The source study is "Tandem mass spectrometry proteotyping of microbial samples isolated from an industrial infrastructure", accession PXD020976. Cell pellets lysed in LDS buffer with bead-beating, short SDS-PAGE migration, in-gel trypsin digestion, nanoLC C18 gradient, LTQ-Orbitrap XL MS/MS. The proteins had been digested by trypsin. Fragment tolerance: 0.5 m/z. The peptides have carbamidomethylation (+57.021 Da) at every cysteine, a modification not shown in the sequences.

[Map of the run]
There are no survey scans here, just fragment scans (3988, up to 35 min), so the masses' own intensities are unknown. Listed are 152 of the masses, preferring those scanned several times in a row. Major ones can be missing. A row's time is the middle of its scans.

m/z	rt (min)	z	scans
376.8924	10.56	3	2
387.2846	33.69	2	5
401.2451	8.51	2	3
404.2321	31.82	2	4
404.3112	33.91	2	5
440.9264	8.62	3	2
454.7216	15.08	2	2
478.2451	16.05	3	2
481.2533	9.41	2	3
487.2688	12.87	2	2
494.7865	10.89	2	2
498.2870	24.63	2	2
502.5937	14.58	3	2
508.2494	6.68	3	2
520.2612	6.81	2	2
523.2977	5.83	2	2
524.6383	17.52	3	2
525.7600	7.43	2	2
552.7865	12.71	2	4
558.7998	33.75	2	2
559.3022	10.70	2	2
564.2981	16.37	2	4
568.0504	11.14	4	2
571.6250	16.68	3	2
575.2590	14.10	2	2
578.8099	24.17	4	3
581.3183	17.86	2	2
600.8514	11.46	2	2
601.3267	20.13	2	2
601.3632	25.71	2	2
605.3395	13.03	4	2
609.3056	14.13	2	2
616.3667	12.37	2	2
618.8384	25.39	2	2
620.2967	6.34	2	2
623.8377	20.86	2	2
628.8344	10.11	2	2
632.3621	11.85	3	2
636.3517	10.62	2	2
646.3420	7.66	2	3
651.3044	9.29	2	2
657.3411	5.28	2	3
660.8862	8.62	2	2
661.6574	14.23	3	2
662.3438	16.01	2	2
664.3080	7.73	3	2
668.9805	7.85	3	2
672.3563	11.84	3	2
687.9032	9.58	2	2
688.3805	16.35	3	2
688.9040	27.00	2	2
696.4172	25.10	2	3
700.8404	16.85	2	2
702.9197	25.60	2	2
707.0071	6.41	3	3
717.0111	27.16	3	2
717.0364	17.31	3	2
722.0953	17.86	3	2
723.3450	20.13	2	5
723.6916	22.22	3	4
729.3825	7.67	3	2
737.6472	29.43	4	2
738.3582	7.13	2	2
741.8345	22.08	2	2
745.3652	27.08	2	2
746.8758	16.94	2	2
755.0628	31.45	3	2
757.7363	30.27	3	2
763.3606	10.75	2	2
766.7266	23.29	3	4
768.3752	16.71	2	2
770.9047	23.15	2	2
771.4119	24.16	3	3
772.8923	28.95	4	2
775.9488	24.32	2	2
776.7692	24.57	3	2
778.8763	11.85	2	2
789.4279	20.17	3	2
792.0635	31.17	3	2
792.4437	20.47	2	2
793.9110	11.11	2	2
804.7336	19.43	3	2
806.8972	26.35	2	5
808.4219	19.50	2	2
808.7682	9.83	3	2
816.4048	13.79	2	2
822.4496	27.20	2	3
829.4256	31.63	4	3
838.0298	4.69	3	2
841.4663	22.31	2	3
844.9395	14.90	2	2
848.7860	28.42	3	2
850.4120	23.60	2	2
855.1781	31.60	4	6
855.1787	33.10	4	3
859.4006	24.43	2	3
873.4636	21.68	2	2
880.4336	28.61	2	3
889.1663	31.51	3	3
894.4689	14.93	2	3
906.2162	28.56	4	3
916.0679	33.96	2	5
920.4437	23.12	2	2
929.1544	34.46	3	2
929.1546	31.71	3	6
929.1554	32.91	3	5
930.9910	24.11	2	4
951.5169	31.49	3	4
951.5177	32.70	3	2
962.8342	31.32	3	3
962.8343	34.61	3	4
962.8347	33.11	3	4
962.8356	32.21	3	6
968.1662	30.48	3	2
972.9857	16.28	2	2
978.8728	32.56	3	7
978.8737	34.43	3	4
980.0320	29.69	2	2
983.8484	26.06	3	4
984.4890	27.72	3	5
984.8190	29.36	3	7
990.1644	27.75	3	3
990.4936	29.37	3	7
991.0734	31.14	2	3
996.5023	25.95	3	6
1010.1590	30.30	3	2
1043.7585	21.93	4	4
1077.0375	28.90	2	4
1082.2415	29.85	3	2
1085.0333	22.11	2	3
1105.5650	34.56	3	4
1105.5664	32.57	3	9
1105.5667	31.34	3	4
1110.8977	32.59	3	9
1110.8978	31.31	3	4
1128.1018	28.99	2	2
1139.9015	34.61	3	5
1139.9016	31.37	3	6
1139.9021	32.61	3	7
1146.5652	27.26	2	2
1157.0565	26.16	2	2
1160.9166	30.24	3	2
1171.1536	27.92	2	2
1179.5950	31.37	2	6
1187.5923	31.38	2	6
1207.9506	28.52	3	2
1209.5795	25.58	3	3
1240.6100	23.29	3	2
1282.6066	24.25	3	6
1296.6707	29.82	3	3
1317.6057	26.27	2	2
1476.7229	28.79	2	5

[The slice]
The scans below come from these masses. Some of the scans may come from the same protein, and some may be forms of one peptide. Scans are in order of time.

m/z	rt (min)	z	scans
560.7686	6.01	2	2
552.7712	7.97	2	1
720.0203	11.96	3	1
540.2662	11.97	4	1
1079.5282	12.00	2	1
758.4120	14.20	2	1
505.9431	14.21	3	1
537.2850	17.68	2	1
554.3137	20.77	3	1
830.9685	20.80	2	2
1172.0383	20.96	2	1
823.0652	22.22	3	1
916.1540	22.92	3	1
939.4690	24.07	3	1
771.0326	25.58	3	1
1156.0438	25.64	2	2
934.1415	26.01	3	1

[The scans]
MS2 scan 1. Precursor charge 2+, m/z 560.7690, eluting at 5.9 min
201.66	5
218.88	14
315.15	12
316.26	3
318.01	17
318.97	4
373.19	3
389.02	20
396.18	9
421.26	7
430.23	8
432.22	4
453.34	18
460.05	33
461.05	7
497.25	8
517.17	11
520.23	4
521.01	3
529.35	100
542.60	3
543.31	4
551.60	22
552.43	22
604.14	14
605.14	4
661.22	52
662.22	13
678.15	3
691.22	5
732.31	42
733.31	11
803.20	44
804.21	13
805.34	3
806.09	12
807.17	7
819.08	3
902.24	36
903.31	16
Match: AM[+15.9949]VAAGSSDPAK [99%]
Protein: ABC transporter substrate-binding protein (GJQ57_18930, A0A7X2HQC3, Ralstonia pickettii)
Explained peaks: 218.88 (b2) | 315.15 (y3) | 318.01 (b3) | 389.02 (b4) | 430.23 (y4) | 432.22 (a5) | 460.05 (b5) | 461.05 (b5 13C) | 517.17 (y5 or b6) | 551.60 (precursor-H2O 2+) | 604.14 (y6 or b7) | 661.22 (y7) | 662.22 (y7 13C) | 691.22 (b8) | 732.31 (y8) | 733.31 (y8 13C) | 803.20 (y9) | 804.21 (y9 13C) | 806.09 (b9) | 807.17 (b9 13C) | 902.24 (y10)

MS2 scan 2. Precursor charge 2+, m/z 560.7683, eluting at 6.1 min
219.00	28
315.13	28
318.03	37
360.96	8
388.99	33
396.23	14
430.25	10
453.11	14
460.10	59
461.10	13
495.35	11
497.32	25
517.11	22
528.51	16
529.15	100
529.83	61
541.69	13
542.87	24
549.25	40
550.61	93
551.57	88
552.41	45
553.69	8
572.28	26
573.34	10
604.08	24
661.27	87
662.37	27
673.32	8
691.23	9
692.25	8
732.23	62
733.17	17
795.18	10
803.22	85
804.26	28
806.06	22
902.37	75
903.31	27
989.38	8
The same precursor as scan 1 and at about the same time. Recurring here: that scan's b5, b8, y3, y4, y7, y8, y9 and y10.
Match: AM[+15.9949]VAAGSSDPAK [99%]
Protein: ABC transporter substrate-binding protein (GJQ57_18930, A0A7X2HQC3, Ralstonia pickettii)
Explained peaks: 219.00 (b2) | 315.13 (y3) | 318.03 (b3) | 360.96 (a4) | 388.99 (b4) | 430.25 (y4) | 460.10 (b5) | 461.10 (b5 13C) | 517.11 (y5 or b6) | 604.08 (y6 or b7) | 661.27 (y7) | 662.37 (y7 13C) | 673.32 (b8-H2O) | 691.23 (b8) | 732.23 (y8) | 733.17 (y8 13C) | 803.22 (y9) | 804.26 (y9 13C) | 902.37 (y10) | 903.31 (b10)

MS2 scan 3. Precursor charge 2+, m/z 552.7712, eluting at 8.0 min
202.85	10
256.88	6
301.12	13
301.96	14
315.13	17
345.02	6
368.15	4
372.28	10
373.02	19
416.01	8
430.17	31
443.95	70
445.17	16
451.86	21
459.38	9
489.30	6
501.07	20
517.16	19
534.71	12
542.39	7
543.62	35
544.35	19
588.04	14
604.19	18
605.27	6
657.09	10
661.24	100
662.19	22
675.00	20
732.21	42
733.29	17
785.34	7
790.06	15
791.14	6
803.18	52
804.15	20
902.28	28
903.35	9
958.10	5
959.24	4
Relative to scan 2, the neutral mass is about 15.99 Da lighter. Recurring here: scan 2's y3, y4, y7, y8, y9 and y10. Shifted by that mass: that scan's b2 to 202.85, b3 to 301.96, b4 to 373.02, b5 to 443.95, b8 to 675.00.
Match: AMVAAGSSDPAK [99%]
Protein: ABC transporter substrate-binding protein (GJQ57_18930, A0A7X2HQC3, Ralstonia pickettii)
Explained peaks: 202.85 (b2) | 301.96 (b3) | 315.13 (y3) | 345.02 (a4) | 373.02 (b4) | 416.01 (a5) | 430.17 (y4) | 443.95 (b5) | 451.86 (y10 2+) | 501.07 (b6) | 517.16 (y5) | 543.62 (precursor-H2O 2+) | 588.04 (b7) | 604.19 (y6) | 605.27 (y6 13C) | 657.09 (b8-H2O) | 661.24 (y7) | 662.19 (y7 13C) | 675.00 (b8) | 732.21 (y8) | 733.29 (y8 13C) | 785.34 (y9-H2O) | 790.06 (b9) | 791.14 (b9 13C) | 803.18 (y9) | 804.15 (y9 13C) | 902.28 (y10) | 903.35 (y10 13C) | 958.10 (b11)

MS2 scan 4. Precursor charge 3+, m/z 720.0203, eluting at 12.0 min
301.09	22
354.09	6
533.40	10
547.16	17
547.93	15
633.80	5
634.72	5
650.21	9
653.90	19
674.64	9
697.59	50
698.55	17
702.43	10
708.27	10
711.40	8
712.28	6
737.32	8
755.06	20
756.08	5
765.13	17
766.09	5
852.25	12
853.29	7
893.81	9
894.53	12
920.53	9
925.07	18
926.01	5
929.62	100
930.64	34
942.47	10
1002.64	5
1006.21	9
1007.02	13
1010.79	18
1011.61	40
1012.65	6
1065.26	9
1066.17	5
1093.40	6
Match: HYAYDDKGDLKDGGITVYK [99%]
Protein: ABC transporter substrate-binding protein (GJQ57_18930, A0A7X2HQC3, Ralstonia pickettii)
Explained peaks: 301.09 (b2) | 354.09 (b3-H2O) | 533.40 (b9 2+) | 547.16 (y10 2+) | 633.80 (y12 2+) | 650.21 (b5) | 653.90 (b11 2+) | 697.59 (y13 2+) | 702.43 (b12-H2O 2+) | 711.40 (b12 2+) | 737.32 (y7) | 755.06 (y14 2+) | 765.13 (b6) | 766.09 (b6 13C) | 852.25 (y8) | 853.29 (y8 13C) | 893.81 (y16 2+) | 920.53 (y17-H2O 2+) | 925.07 (b17 2+) | 929.62 (y17 2+) | 1006.21 (b18 2+) | 1010.79 (y18 2+) | 1065.26 (b9) | 1066.17 (b9 13C) | 1093.40 (y10)

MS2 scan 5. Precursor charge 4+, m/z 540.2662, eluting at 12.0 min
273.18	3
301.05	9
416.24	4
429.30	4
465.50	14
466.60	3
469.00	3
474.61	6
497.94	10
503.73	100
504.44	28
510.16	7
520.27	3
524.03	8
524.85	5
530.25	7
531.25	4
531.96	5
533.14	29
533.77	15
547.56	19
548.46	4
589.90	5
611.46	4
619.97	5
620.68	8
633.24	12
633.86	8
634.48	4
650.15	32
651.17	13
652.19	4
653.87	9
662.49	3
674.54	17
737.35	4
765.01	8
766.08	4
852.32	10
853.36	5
Same neutral mass as scan 4, at another charge and at about the same time. Recurring here: that scan's b2, b5, b9 2+, b11 2+, y7, y8 and y10 2+.
Match: HYAYDDKGDLKDGGITVYK [99%]
Protein: ABC transporter substrate-binding protein (GJQ57_18930, A0A7X2HQC3, Ralstonia pickettii)
Explained peaks: 301.05 (b2) | 465.50 (y13 3+) | 503.73 (y14 3+) | 510.16 (y4) | 533.14 (b9 2+) | 547.56 (y10 2+) | 633.24 (y12 2+) | 650.15 (b5) | 651.17 (b5 13C) | 653.87 (b11 2+) | 674.54 (y18 3+) | 737.35 (y7) | 852.32 (y8) | 853.36 (y8 13C)

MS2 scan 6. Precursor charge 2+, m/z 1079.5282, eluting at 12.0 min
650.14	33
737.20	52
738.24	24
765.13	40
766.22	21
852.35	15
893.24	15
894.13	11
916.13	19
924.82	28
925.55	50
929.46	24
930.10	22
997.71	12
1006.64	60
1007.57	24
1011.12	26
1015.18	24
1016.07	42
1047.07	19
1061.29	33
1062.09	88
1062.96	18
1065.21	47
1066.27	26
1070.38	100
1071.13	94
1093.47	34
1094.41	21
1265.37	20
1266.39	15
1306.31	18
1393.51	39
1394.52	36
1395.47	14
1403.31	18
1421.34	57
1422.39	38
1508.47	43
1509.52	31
The same neutral mass as scan 4, at another charge and at about the same time. The peaks in common include scan 4's b6, b9, b17 2+, y7, y8, y10, y17 2+ and y18 2+.
Match: HYAYDDKGDLKDGGITVYK [99%]
Protein: ABC transporter substrate-binding protein (GJQ57_18930, A0A7X2HQC3, Ralstonia pickettii)
Explained peaks: 650.14 (b5) | 737.20 (y7) | 738.24 (y7 13C) | 765.13 (b6) | 766.22 (b6 13C) | 852.35 (y8) | 893.24 (b7) | 894.13 (b7 13C) | 924.82 (b17 2+) | 929.46 (y17 2+) | 1011.12 (y18 2+) | 1065.21 (b9) | 1066.27 (b9 13C) | 1070.38 (precursor-H2O 2+) | 1071.13 (precursor-NH3 2+) | 1093.47 (y10) | 1094.41 (y10 13C) | 1265.37 (y12) | 1266.39 (y12 13C) | 1306.31 (b11) | 1393.51 (y13) | 1394.52 (y13 13C) | 1403.31 (b12-H2O) | 1421.34 (b12) | 1422.39 (b12 13C) | 1508.47 (y14) | 1509.52 (y14 13C)

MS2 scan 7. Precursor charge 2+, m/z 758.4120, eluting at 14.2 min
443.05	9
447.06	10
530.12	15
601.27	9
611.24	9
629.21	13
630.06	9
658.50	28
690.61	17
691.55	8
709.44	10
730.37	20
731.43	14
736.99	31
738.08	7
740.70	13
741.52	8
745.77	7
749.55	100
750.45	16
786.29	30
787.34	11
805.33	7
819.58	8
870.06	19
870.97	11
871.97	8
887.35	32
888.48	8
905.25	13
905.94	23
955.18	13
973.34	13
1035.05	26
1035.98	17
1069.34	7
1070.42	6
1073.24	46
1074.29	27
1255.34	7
Match: VTGGKWTPLESVGGK [99%]
Protein: ABC transporter substrate-binding protein (GJQ57_18930, A0A7X2HQC3, Ralstonia pickettii)
Explained peaks: 443.05 (b5) | 447.06 (y5) | 601.27 (a6 or y11 2+) | 611.24 (b6-H2O) | 629.21 (b6) | 658.50 (y13 2+) | 730.37 (b7) | 749.55 (precursor-H2O 2+) | 786.29 (y8) | 787.34 (y8 13C) | 887.35 (y9) | 888.48 (y9 13C) | 1069.34 (b10) | 1073.24 (y10) | 1074.29 (y10 13C) | 1255.34 (b12)

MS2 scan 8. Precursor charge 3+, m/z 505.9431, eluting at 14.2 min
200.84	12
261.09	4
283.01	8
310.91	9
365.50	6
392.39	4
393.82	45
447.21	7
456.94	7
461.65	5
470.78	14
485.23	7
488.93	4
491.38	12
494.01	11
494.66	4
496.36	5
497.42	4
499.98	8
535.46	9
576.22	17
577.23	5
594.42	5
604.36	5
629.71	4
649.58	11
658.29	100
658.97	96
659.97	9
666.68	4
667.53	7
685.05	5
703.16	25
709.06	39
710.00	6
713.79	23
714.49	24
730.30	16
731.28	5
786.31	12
Same neutral mass as scan 7, at another charge and at about the same time. Shared peaks include that scan's b7, y5, y8 and y13 2+.
Match: VTGGKWTPLESVGGK [99%]
Protein: ABC transporter substrate-binding protein (GJQ57_18930, A0A7X2HQC3, Ralstonia pickettii)
Explained peaks: 261.09 (y3) | 393.82 (y8 2+) | 447.21 (y5) | 461.65 (b9-H2O 2+) | 470.78 (b9 2+) | 499.98 (precursor-H2O 3+) | 535.46 (b10 2+) | 576.22 (y6) | 577.23 (y6 13C) | 629.71 (y12 2+) | 658.29 (y13 2+) | 709.06 (y14 2+) | 730.30 (b7) | 731.28 (b7 13C) | 786.31 (y8)

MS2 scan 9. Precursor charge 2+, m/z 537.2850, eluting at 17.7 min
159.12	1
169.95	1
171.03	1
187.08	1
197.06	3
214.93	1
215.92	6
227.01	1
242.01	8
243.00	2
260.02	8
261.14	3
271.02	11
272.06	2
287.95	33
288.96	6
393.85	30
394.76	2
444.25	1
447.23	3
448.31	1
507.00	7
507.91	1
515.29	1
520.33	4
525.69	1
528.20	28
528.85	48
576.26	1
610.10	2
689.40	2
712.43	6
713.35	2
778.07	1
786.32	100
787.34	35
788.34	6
Relative to scan 8, this peptide measures about 442.25 Da lighter. Shared peaks include scan 8's y3, y5, y8 and y8 2+.
Match: WTPLESVGGK [99%]
Protein: ABC transporter substrate-binding protein (GJQ57_18930, A0A7X2HQC3, Ralstonia pickettii)
Explained peaks: 260.02 (a2) | 261.14 (y3) | 271.02 (b2-NH3) | 393.85 (y8 2+) | 447.23 (y5) | 448.31 (y5 13C) | 528.20 (precursor-H2O 2+) | 786.32 (y8) | 787.34 (y8 13C)

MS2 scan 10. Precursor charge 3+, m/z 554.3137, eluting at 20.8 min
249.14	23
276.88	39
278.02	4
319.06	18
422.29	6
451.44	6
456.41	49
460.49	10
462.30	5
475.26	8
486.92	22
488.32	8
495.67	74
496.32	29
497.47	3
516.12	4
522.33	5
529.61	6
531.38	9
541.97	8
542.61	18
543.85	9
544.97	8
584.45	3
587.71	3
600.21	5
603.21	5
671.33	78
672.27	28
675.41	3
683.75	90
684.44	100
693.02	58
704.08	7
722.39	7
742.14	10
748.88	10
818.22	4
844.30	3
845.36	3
Match: YLPILAATNTQGVTAK [99%]
Protein: ABC transporter substrate-binding protein (GJQ57_18930, A0A7X2HQC3, Ralstonia pickettii)
Explained peaks: 276.88 (b2) | 319.06 (y3) | 422.29 (b8 2+) | 460.49 (y9 2+) | 475.26 (y5) | 486.92 (b4) | 495.67 (y10 2+) | 529.61 (b10 2+) | 531.38 (y11 2+) | 587.71 (y12 2+) | 600.21 (b5) | 603.21 (y6) | 683.75 (y14-H2O 2+) | 693.02 (y14 2+) | 704.08 (y7) | 722.39 (b14 2+) | 742.14 (b7) | 818.22 (y8)

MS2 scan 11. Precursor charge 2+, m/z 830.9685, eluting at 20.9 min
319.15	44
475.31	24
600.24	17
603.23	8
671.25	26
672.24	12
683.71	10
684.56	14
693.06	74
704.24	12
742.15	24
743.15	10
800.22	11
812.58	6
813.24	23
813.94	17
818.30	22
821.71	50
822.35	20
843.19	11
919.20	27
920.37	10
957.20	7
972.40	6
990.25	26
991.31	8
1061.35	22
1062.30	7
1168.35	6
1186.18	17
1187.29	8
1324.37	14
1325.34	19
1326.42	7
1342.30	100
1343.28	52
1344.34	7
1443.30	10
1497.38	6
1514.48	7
The same neutral mass as scan 10, at another charge and at about the same time. Shared peaks include scan 10's b5, b7, y3, y5, y6, y7, y8 and y14 2+.
Match: YLPILAATNTQGVTAK [99%]
Protein: ABC transporter substrate-binding protein (GJQ57_18930, A0A7X2HQC3, Ralstonia pickettii)
Explained peaks: 319.15 (y3) | 475.31 (y5) | 600.24 (b5) | 603.23 (y6) | 671.25 (b6) | 672.24 (b6 13C) | 683.71 (y14-H2O 2+) | 693.06 (y14 2+) | 704.24 (y7) | 742.15 (b7) | 743.15 (b7 13C) | 800.22 (y8-H2O) | 818.30 (y8) | 821.71 (precursor-H2O 2+) | 843.19 (b8) | 919.20 (y9) | 920.37 (y9 13C) | 957.20 (b9) | 972.40 (y10-H2O) | 990.25 (y10) | 991.31 (y10 13C) | 1061.35 (y11) | 1062.30 (y11 13C) | 1168.35 (b11-H2O) | 1324.37 (b13-H2O) | 1342.30 (b13) | 1343.28 (b13 13C) | 1514.48 (b15)

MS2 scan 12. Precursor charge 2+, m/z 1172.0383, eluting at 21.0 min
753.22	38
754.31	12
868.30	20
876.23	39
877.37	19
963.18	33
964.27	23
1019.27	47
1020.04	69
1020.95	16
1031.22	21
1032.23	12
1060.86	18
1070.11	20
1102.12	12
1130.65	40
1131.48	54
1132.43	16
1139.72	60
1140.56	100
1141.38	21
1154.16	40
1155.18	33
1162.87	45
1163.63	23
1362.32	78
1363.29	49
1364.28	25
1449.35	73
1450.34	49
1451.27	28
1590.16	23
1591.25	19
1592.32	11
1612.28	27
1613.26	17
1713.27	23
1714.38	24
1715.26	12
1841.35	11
Match: FGTPVQTYSPYAYDGAM[+15.9949]ALM[+15.9949]K [99%]
Protein: ABC transporter substrate-binding protein (GJQ57_18930, A0A7X2HQC3, Ralstonia pickettii)
Explained peaks: 753.22 (y7) | 754.31 (y7 13C) | 868.30 (y8) | 876.23 (b8-H2O) | 877.37 (b8-H2O 13C) | 963.18 (b9-H2O) | 1019.27 (y18 2+) | 1031.22 (y9) | 1032.23 (y9 13C) | 1060.86 (y19-H2O 2+) | 1070.11 (y19 2+) | 1102.12 (y10) | 1162.87 (precursor-H2O 2+) | 1362.32 (y12) | 1363.29 (y12 13C) | 1449.35 (y13) | 1450.34 (y13 13C) | 1612.28 (y14) | 1613.26 (y14 13C) | 1713.27 (y15) | 1714.38 (y15 13C) | 1841.35 (y16)

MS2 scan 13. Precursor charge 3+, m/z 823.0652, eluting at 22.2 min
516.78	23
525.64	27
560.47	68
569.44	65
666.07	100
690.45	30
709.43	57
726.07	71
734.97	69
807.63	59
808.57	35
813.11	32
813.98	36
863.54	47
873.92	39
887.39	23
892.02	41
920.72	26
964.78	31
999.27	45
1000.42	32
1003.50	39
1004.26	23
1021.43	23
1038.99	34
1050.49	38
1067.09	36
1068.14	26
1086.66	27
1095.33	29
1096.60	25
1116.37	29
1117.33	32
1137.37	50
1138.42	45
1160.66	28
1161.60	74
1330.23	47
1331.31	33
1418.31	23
Match: RFGTPVQTYSPYAYDGAMALMK [90%]
Protein: ABC transporter substrate-binding protein (GJQ57_18930, A0A7X2HQC3, Ralstonia pickettii)
Explained peaks: 516.78 (b9-H2O 2+) | 525.64 (b9 2+) | 569.44 (b10 2+) | 666.07 (y12 2+) | 709.43 (y13 2+) | 734.97 (b13 2+) | 873.92 (b15 2+) | 887.39 (b8) | 999.27 (y9) | 1000.42 (y9 13C) | 1003.50 (y18 2+ or b18 2+) | 1038.99 (b19 2+) | 1050.49 (b9) | 1095.33 (b20 2+) | 1137.37 (b10) | 1138.42 (b10 13C) | 1160.66 (b21 2+)

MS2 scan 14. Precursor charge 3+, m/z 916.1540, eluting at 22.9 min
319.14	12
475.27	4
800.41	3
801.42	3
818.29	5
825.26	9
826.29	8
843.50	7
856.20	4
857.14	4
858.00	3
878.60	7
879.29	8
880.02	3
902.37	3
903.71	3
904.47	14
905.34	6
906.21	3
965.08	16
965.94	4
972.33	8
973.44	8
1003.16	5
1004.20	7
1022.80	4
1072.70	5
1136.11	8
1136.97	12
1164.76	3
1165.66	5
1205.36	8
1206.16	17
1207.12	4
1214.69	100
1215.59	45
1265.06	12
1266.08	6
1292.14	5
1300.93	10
Compared with scan 11, this peptide measures about 1085.52 Da heavier. Shared peaks include scan 11's y3, y5 and y8.
Match: AMVAAGSSDPAKYLPILAATNTQGVTAK [90%]
Protein: ABC transporter substrate-binding protein (GJQ57_18930, A0A7X2HQC3, Ralstonia pickettii)
Explained peaks: 319.14 (y3) | 475.27 (y5) | 800.41 (y8-H2O) | 801.42 (y8-NH3) | 818.29 (y8) | 843.50 (b17 2+) | 879.29 (b18 2+) | 902.37 (y9-NH3) | 965.08 (b20 2+) | 972.33 (y10-H2O) | 1072.70 (b22 2+) | 1136.97 (b23 2+) | 1214.69 (b25 2+) | 1265.06 (b26 2+) | 1300.93 (b27 2+)

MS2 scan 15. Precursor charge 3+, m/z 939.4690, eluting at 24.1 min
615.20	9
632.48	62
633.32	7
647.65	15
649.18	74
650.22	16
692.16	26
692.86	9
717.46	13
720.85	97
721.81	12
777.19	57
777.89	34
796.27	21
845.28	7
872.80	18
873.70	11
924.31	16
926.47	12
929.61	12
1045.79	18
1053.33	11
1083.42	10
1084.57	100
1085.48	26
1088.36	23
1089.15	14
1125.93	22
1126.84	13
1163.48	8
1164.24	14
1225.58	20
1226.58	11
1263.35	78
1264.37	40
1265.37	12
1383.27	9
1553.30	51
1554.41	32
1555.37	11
Match: LAGPQAAEGM[+15.9949]VASLAGLPLEQM[+15.9949]PGGAGYK [60%]; or something else [40%]
Protein: ABC transporter substrate-binding protein (GJQ57_18930, A0A7X2HQC3, Ralstonia pickettii), if the peptide is right
Explained peaks: 632.48 (y12 2+) | 647.65 (b14-H2O 2+) | 649.18 (y7) | 650.22 (y7 13C) | 692.16 (b15 2+) | 717.46 (y14 2+) | 720.85 (b16 2+) | 777.19 (b17 2+) | 796.27 (y8) | 924.31 (y9) | 1053.33 (y10) | 1084.57 (b22 2+) | 1225.58 (b26 2+) | 1263.35 (y12) | 1264.37 (y12 13C)

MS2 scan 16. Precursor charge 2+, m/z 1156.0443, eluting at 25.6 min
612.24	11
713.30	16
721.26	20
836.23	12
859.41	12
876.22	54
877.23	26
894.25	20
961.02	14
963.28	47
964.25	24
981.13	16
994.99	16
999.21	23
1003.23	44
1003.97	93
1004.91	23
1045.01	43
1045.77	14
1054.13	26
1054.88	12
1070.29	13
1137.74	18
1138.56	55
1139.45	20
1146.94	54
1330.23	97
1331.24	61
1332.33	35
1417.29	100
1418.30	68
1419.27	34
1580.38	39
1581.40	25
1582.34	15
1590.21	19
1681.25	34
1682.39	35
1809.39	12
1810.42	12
Against scan 12, the neutral mass is about 31.99 Da lighter. Shifted by that mass: scan 12's y7 to 721.26, y8 to 836.23, y9 to 999.21, y10 to 1070.29, y12 to 1330.23.
Match: FGTPVQTYSPYAYDGAMALMK [99%]
Protein: ABC transporter substrate-binding protein (GJQ57_18930, A0A7X2HQC3, Ralstonia pickettii)
Explained peaks: 612.24 (b6-H2O) | 713.30 (b7-H2O) | 721.26 (y7) | 836.23 (y8) | 876.22 (b8-H2O) | 894.25 (b8) | 963.28 (b9-H2O) | 981.13 (b9) | 999.21 (y9) | 1003.23 (y18 2+) | 1054.13 (y19 2+) | 1070.29 (y10) | 1146.94 (precursor-H2O 2+) | 1330.23 (y12) | 1331.24 (y12 13C) | 1417.29 (y13) | 1418.30 (y13 13C) | 1580.38 (y14) | 1581.40 (y14 13C) | 1809.39 (y16) | 1810.42 (y16 13C)

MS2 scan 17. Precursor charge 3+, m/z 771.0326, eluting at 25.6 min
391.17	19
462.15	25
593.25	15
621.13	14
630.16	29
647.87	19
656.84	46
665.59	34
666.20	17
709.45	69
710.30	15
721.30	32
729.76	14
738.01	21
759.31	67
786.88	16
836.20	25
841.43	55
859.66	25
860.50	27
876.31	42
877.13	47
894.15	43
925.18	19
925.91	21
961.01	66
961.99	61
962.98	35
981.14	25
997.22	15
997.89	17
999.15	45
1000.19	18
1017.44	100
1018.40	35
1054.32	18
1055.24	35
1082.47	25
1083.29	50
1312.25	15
Same neutral mass as scan 16, at another charge and at about the same time. The peaks in common include that scan's b8, y7, y8, y9 and y19 2+.
Match: FGTPVQTYSPYAYDGAMALMK [99%]
Protein: ABC transporter substrate-binding protein (GJQ57_18930, A0A7X2HQC3, Ralstonia pickettii)
Explained peaks: 391.17 (y3) | 462.15 (y4) | 593.25 (y5) | 621.13 (b11 2+) | 630.16 (b6) | 647.87 (b12-H2O 2+) | 656.84 (b12 2+) | 665.59 (y12 2+) | 709.45 (y13 2+) | 721.30 (y7) | 738.01 (b13 2+) | 786.88 (b14-H2O 2+) | 836.20 (y8) | 841.43 (y15 2+) | 859.66 (b16 2+) | 876.31 (b8-H2O) | 894.15 (b8) | 925.18 (b17 2+) | 961.01 (b18 2+) | 981.14 (b9 or y9-H2O) | 999.15 (y9) | 1000.19 (y9 13C) | 1017.44 (b19 2+) | 1054.32 (y19 2+) | 1082.47 (y20 2+) | 1083.29 (b20 2+) | 1312.25 (b12)

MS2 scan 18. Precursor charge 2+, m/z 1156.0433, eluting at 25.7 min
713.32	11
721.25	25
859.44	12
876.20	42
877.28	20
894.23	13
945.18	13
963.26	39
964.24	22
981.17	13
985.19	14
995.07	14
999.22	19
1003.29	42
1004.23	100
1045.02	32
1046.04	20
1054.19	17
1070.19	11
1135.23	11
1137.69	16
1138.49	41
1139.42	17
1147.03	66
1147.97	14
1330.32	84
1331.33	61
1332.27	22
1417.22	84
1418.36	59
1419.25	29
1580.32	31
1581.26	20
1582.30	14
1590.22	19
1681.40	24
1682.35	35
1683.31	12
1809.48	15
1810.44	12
The same precursor as scan 16 and at about the same time. Shared peaks include that scan's y9, y10, y12, y13, y14, y16, y18 2+ and y19 2+.
Match: FGTPVQTYSPYAYDGAMALMK [99%]
Protein: ABC transporter substrate-binding protein (GJQ57_18930, A0A7X2HQC3, Ralstonia pickettii)
Explained peaks: 721.25 (y7) | 876.20 (b8-H2O) | 877.28 (b8-H2O 13C) | 894.23 (b8) | 963.26 (b9-H2O) | 981.17 (b9) | 999.22 (y9) | 1003.29 (y18 2+) | 1054.19 (y19 2+) | 1070.19 (y10) | 1147.03 (precursor-H2O 2+) | 1330.32 (y12) | 1331.33 (y12 13C) | 1417.22 (y13) | 1418.36 (y13 13C) | 1580.32 (y14) | 1581.26 (y14 13C) | 1590.22 (b14) | 1681.40 (y15) | 1809.48 (y16) | 1810.44 (y16 13C)

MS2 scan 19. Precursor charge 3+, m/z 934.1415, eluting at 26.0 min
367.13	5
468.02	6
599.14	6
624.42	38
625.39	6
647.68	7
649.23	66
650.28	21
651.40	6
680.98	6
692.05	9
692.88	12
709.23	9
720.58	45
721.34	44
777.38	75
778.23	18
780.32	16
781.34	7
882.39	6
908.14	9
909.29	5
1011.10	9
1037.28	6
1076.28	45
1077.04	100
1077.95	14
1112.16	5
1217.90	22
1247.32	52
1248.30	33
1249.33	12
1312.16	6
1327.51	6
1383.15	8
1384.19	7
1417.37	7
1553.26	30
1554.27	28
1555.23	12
Match: LAGPQAAEGM[+15.9949]VASLAGLPLEQMPGGAGYK [90%]
Protein: ABC transporter substrate-binding protein (GJQ57_18930, A0A7X2HQC3, Ralstonia pickettii)
Explained peaks: 367.13 (y3) | 624.42 (y12 2+) | 647.68 (b14-H2O 2+) | 649.23 (y7) | 650.28 (y7 13C) | 680.98 (y13 2+) | 692.05 (b15 2+) | 709.23 (y14 2+) | 720.58 (b16 2+) | 777.38 (b17 2+) | 780.32 (y8) | 781.34 (y8 13C) | 882.39 (b19 2+) | 908.14 (y9) | 909.29 (y9 13C) | 1011.10 (b21 2+) | 1037.28 (y10) | 1077.04 (b22 2+) | 1217.90 (b26 2+) | 1247.32 (y12) | 1248.30 (y12 13C) | 1327.51 (b28 2+)

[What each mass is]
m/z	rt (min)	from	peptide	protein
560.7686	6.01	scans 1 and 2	AM[+15.9949]VAAGSSDPAK	ABC transporter substrate-binding protein (A0A7X2HQC3)
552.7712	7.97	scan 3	AMVAAGSSDPAK	ABC transporter substrate-binding protein (A0A7X2HQC3)
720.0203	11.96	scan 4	HYAYDDKGDLKDGGITVYK	ABC transporter substrate-binding protein (A0A7X2HQC3)
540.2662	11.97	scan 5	HYAYDDKGDLKDGGITVYK	ABC transporter substrate-binding protein (A0A7X2HQC3)
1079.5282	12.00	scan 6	HYAYDDKGDLKDGGITVYK	ABC transporter substrate-binding protein (A0A7X2HQC3)
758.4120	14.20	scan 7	VTGGKWTPLESVGGK	ABC transporter substrate-binding protein (A0A7X2HQC3)
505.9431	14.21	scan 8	VTGGKWTPLESVGGK	ABC transporter substrate-binding protein (A0A7X2HQC3)
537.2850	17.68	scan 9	WTPLESVGGK	ABC transporter substrate-binding protein (A0A7X2HQC3)
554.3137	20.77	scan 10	YLPILAATNTQGVTAK	ABC transporter substrate-binding protein (A0A7X2HQC3)
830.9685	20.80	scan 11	YLPILAATNTQGVTAK	ABC transporter substrate-binding protein (A0A7X2HQC3)
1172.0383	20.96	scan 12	FGTPVQTYSPYAYDGAM[+15.9949]ALM[+15.9949]K	ABC transporter substrate-binding protein (A0A7X2HQC3)
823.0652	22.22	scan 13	RFGTPVQTYSPYAYDGAMALMK	ABC transporter substrate-binding protein (A0A7X2HQC3)
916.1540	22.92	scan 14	AMVAAGSSDPAKYLPILAATNTQGVTAK	ABC transporter substrate-binding protein (A0A7X2HQC3)
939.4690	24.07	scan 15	LAGPQAAEGM[+15.9949]VASLAGLPLEQM[+15.9949]PGGAGYK (uncertain)	ABC transporter substrate-binding protein (A0A7X2HQC3), if the peptide is right
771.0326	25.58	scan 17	FGTPVQTYSPYAYDGAMALMK	ABC transporter substrate-binding protein (A0A7X2HQC3)
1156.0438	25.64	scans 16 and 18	FGTPVQTYSPYAYDGAMALMK	ABC transporter substrate-binding protein (A0A7X2HQC3)
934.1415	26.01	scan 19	LAGPQAAEGM[+15.9949]VASLAGLPLEQMPGGAGYK	ABC transporter substrate-binding protein (A0A7X2HQC3)

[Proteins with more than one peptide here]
- Scans 1, 2, 3, 4, 5, 6, 7, 8, 9, 10, 11, 12, 13, 14, 16, 17, 18 and 19: 9 peptides of ABC transporter substrate-binding protein (GJQ57_18930, A0A7X2HQC3, Ralstonia pickettii). These scans cover residues 264-292 and 298-381 of its 381 residues. Scan 15 may belong here too.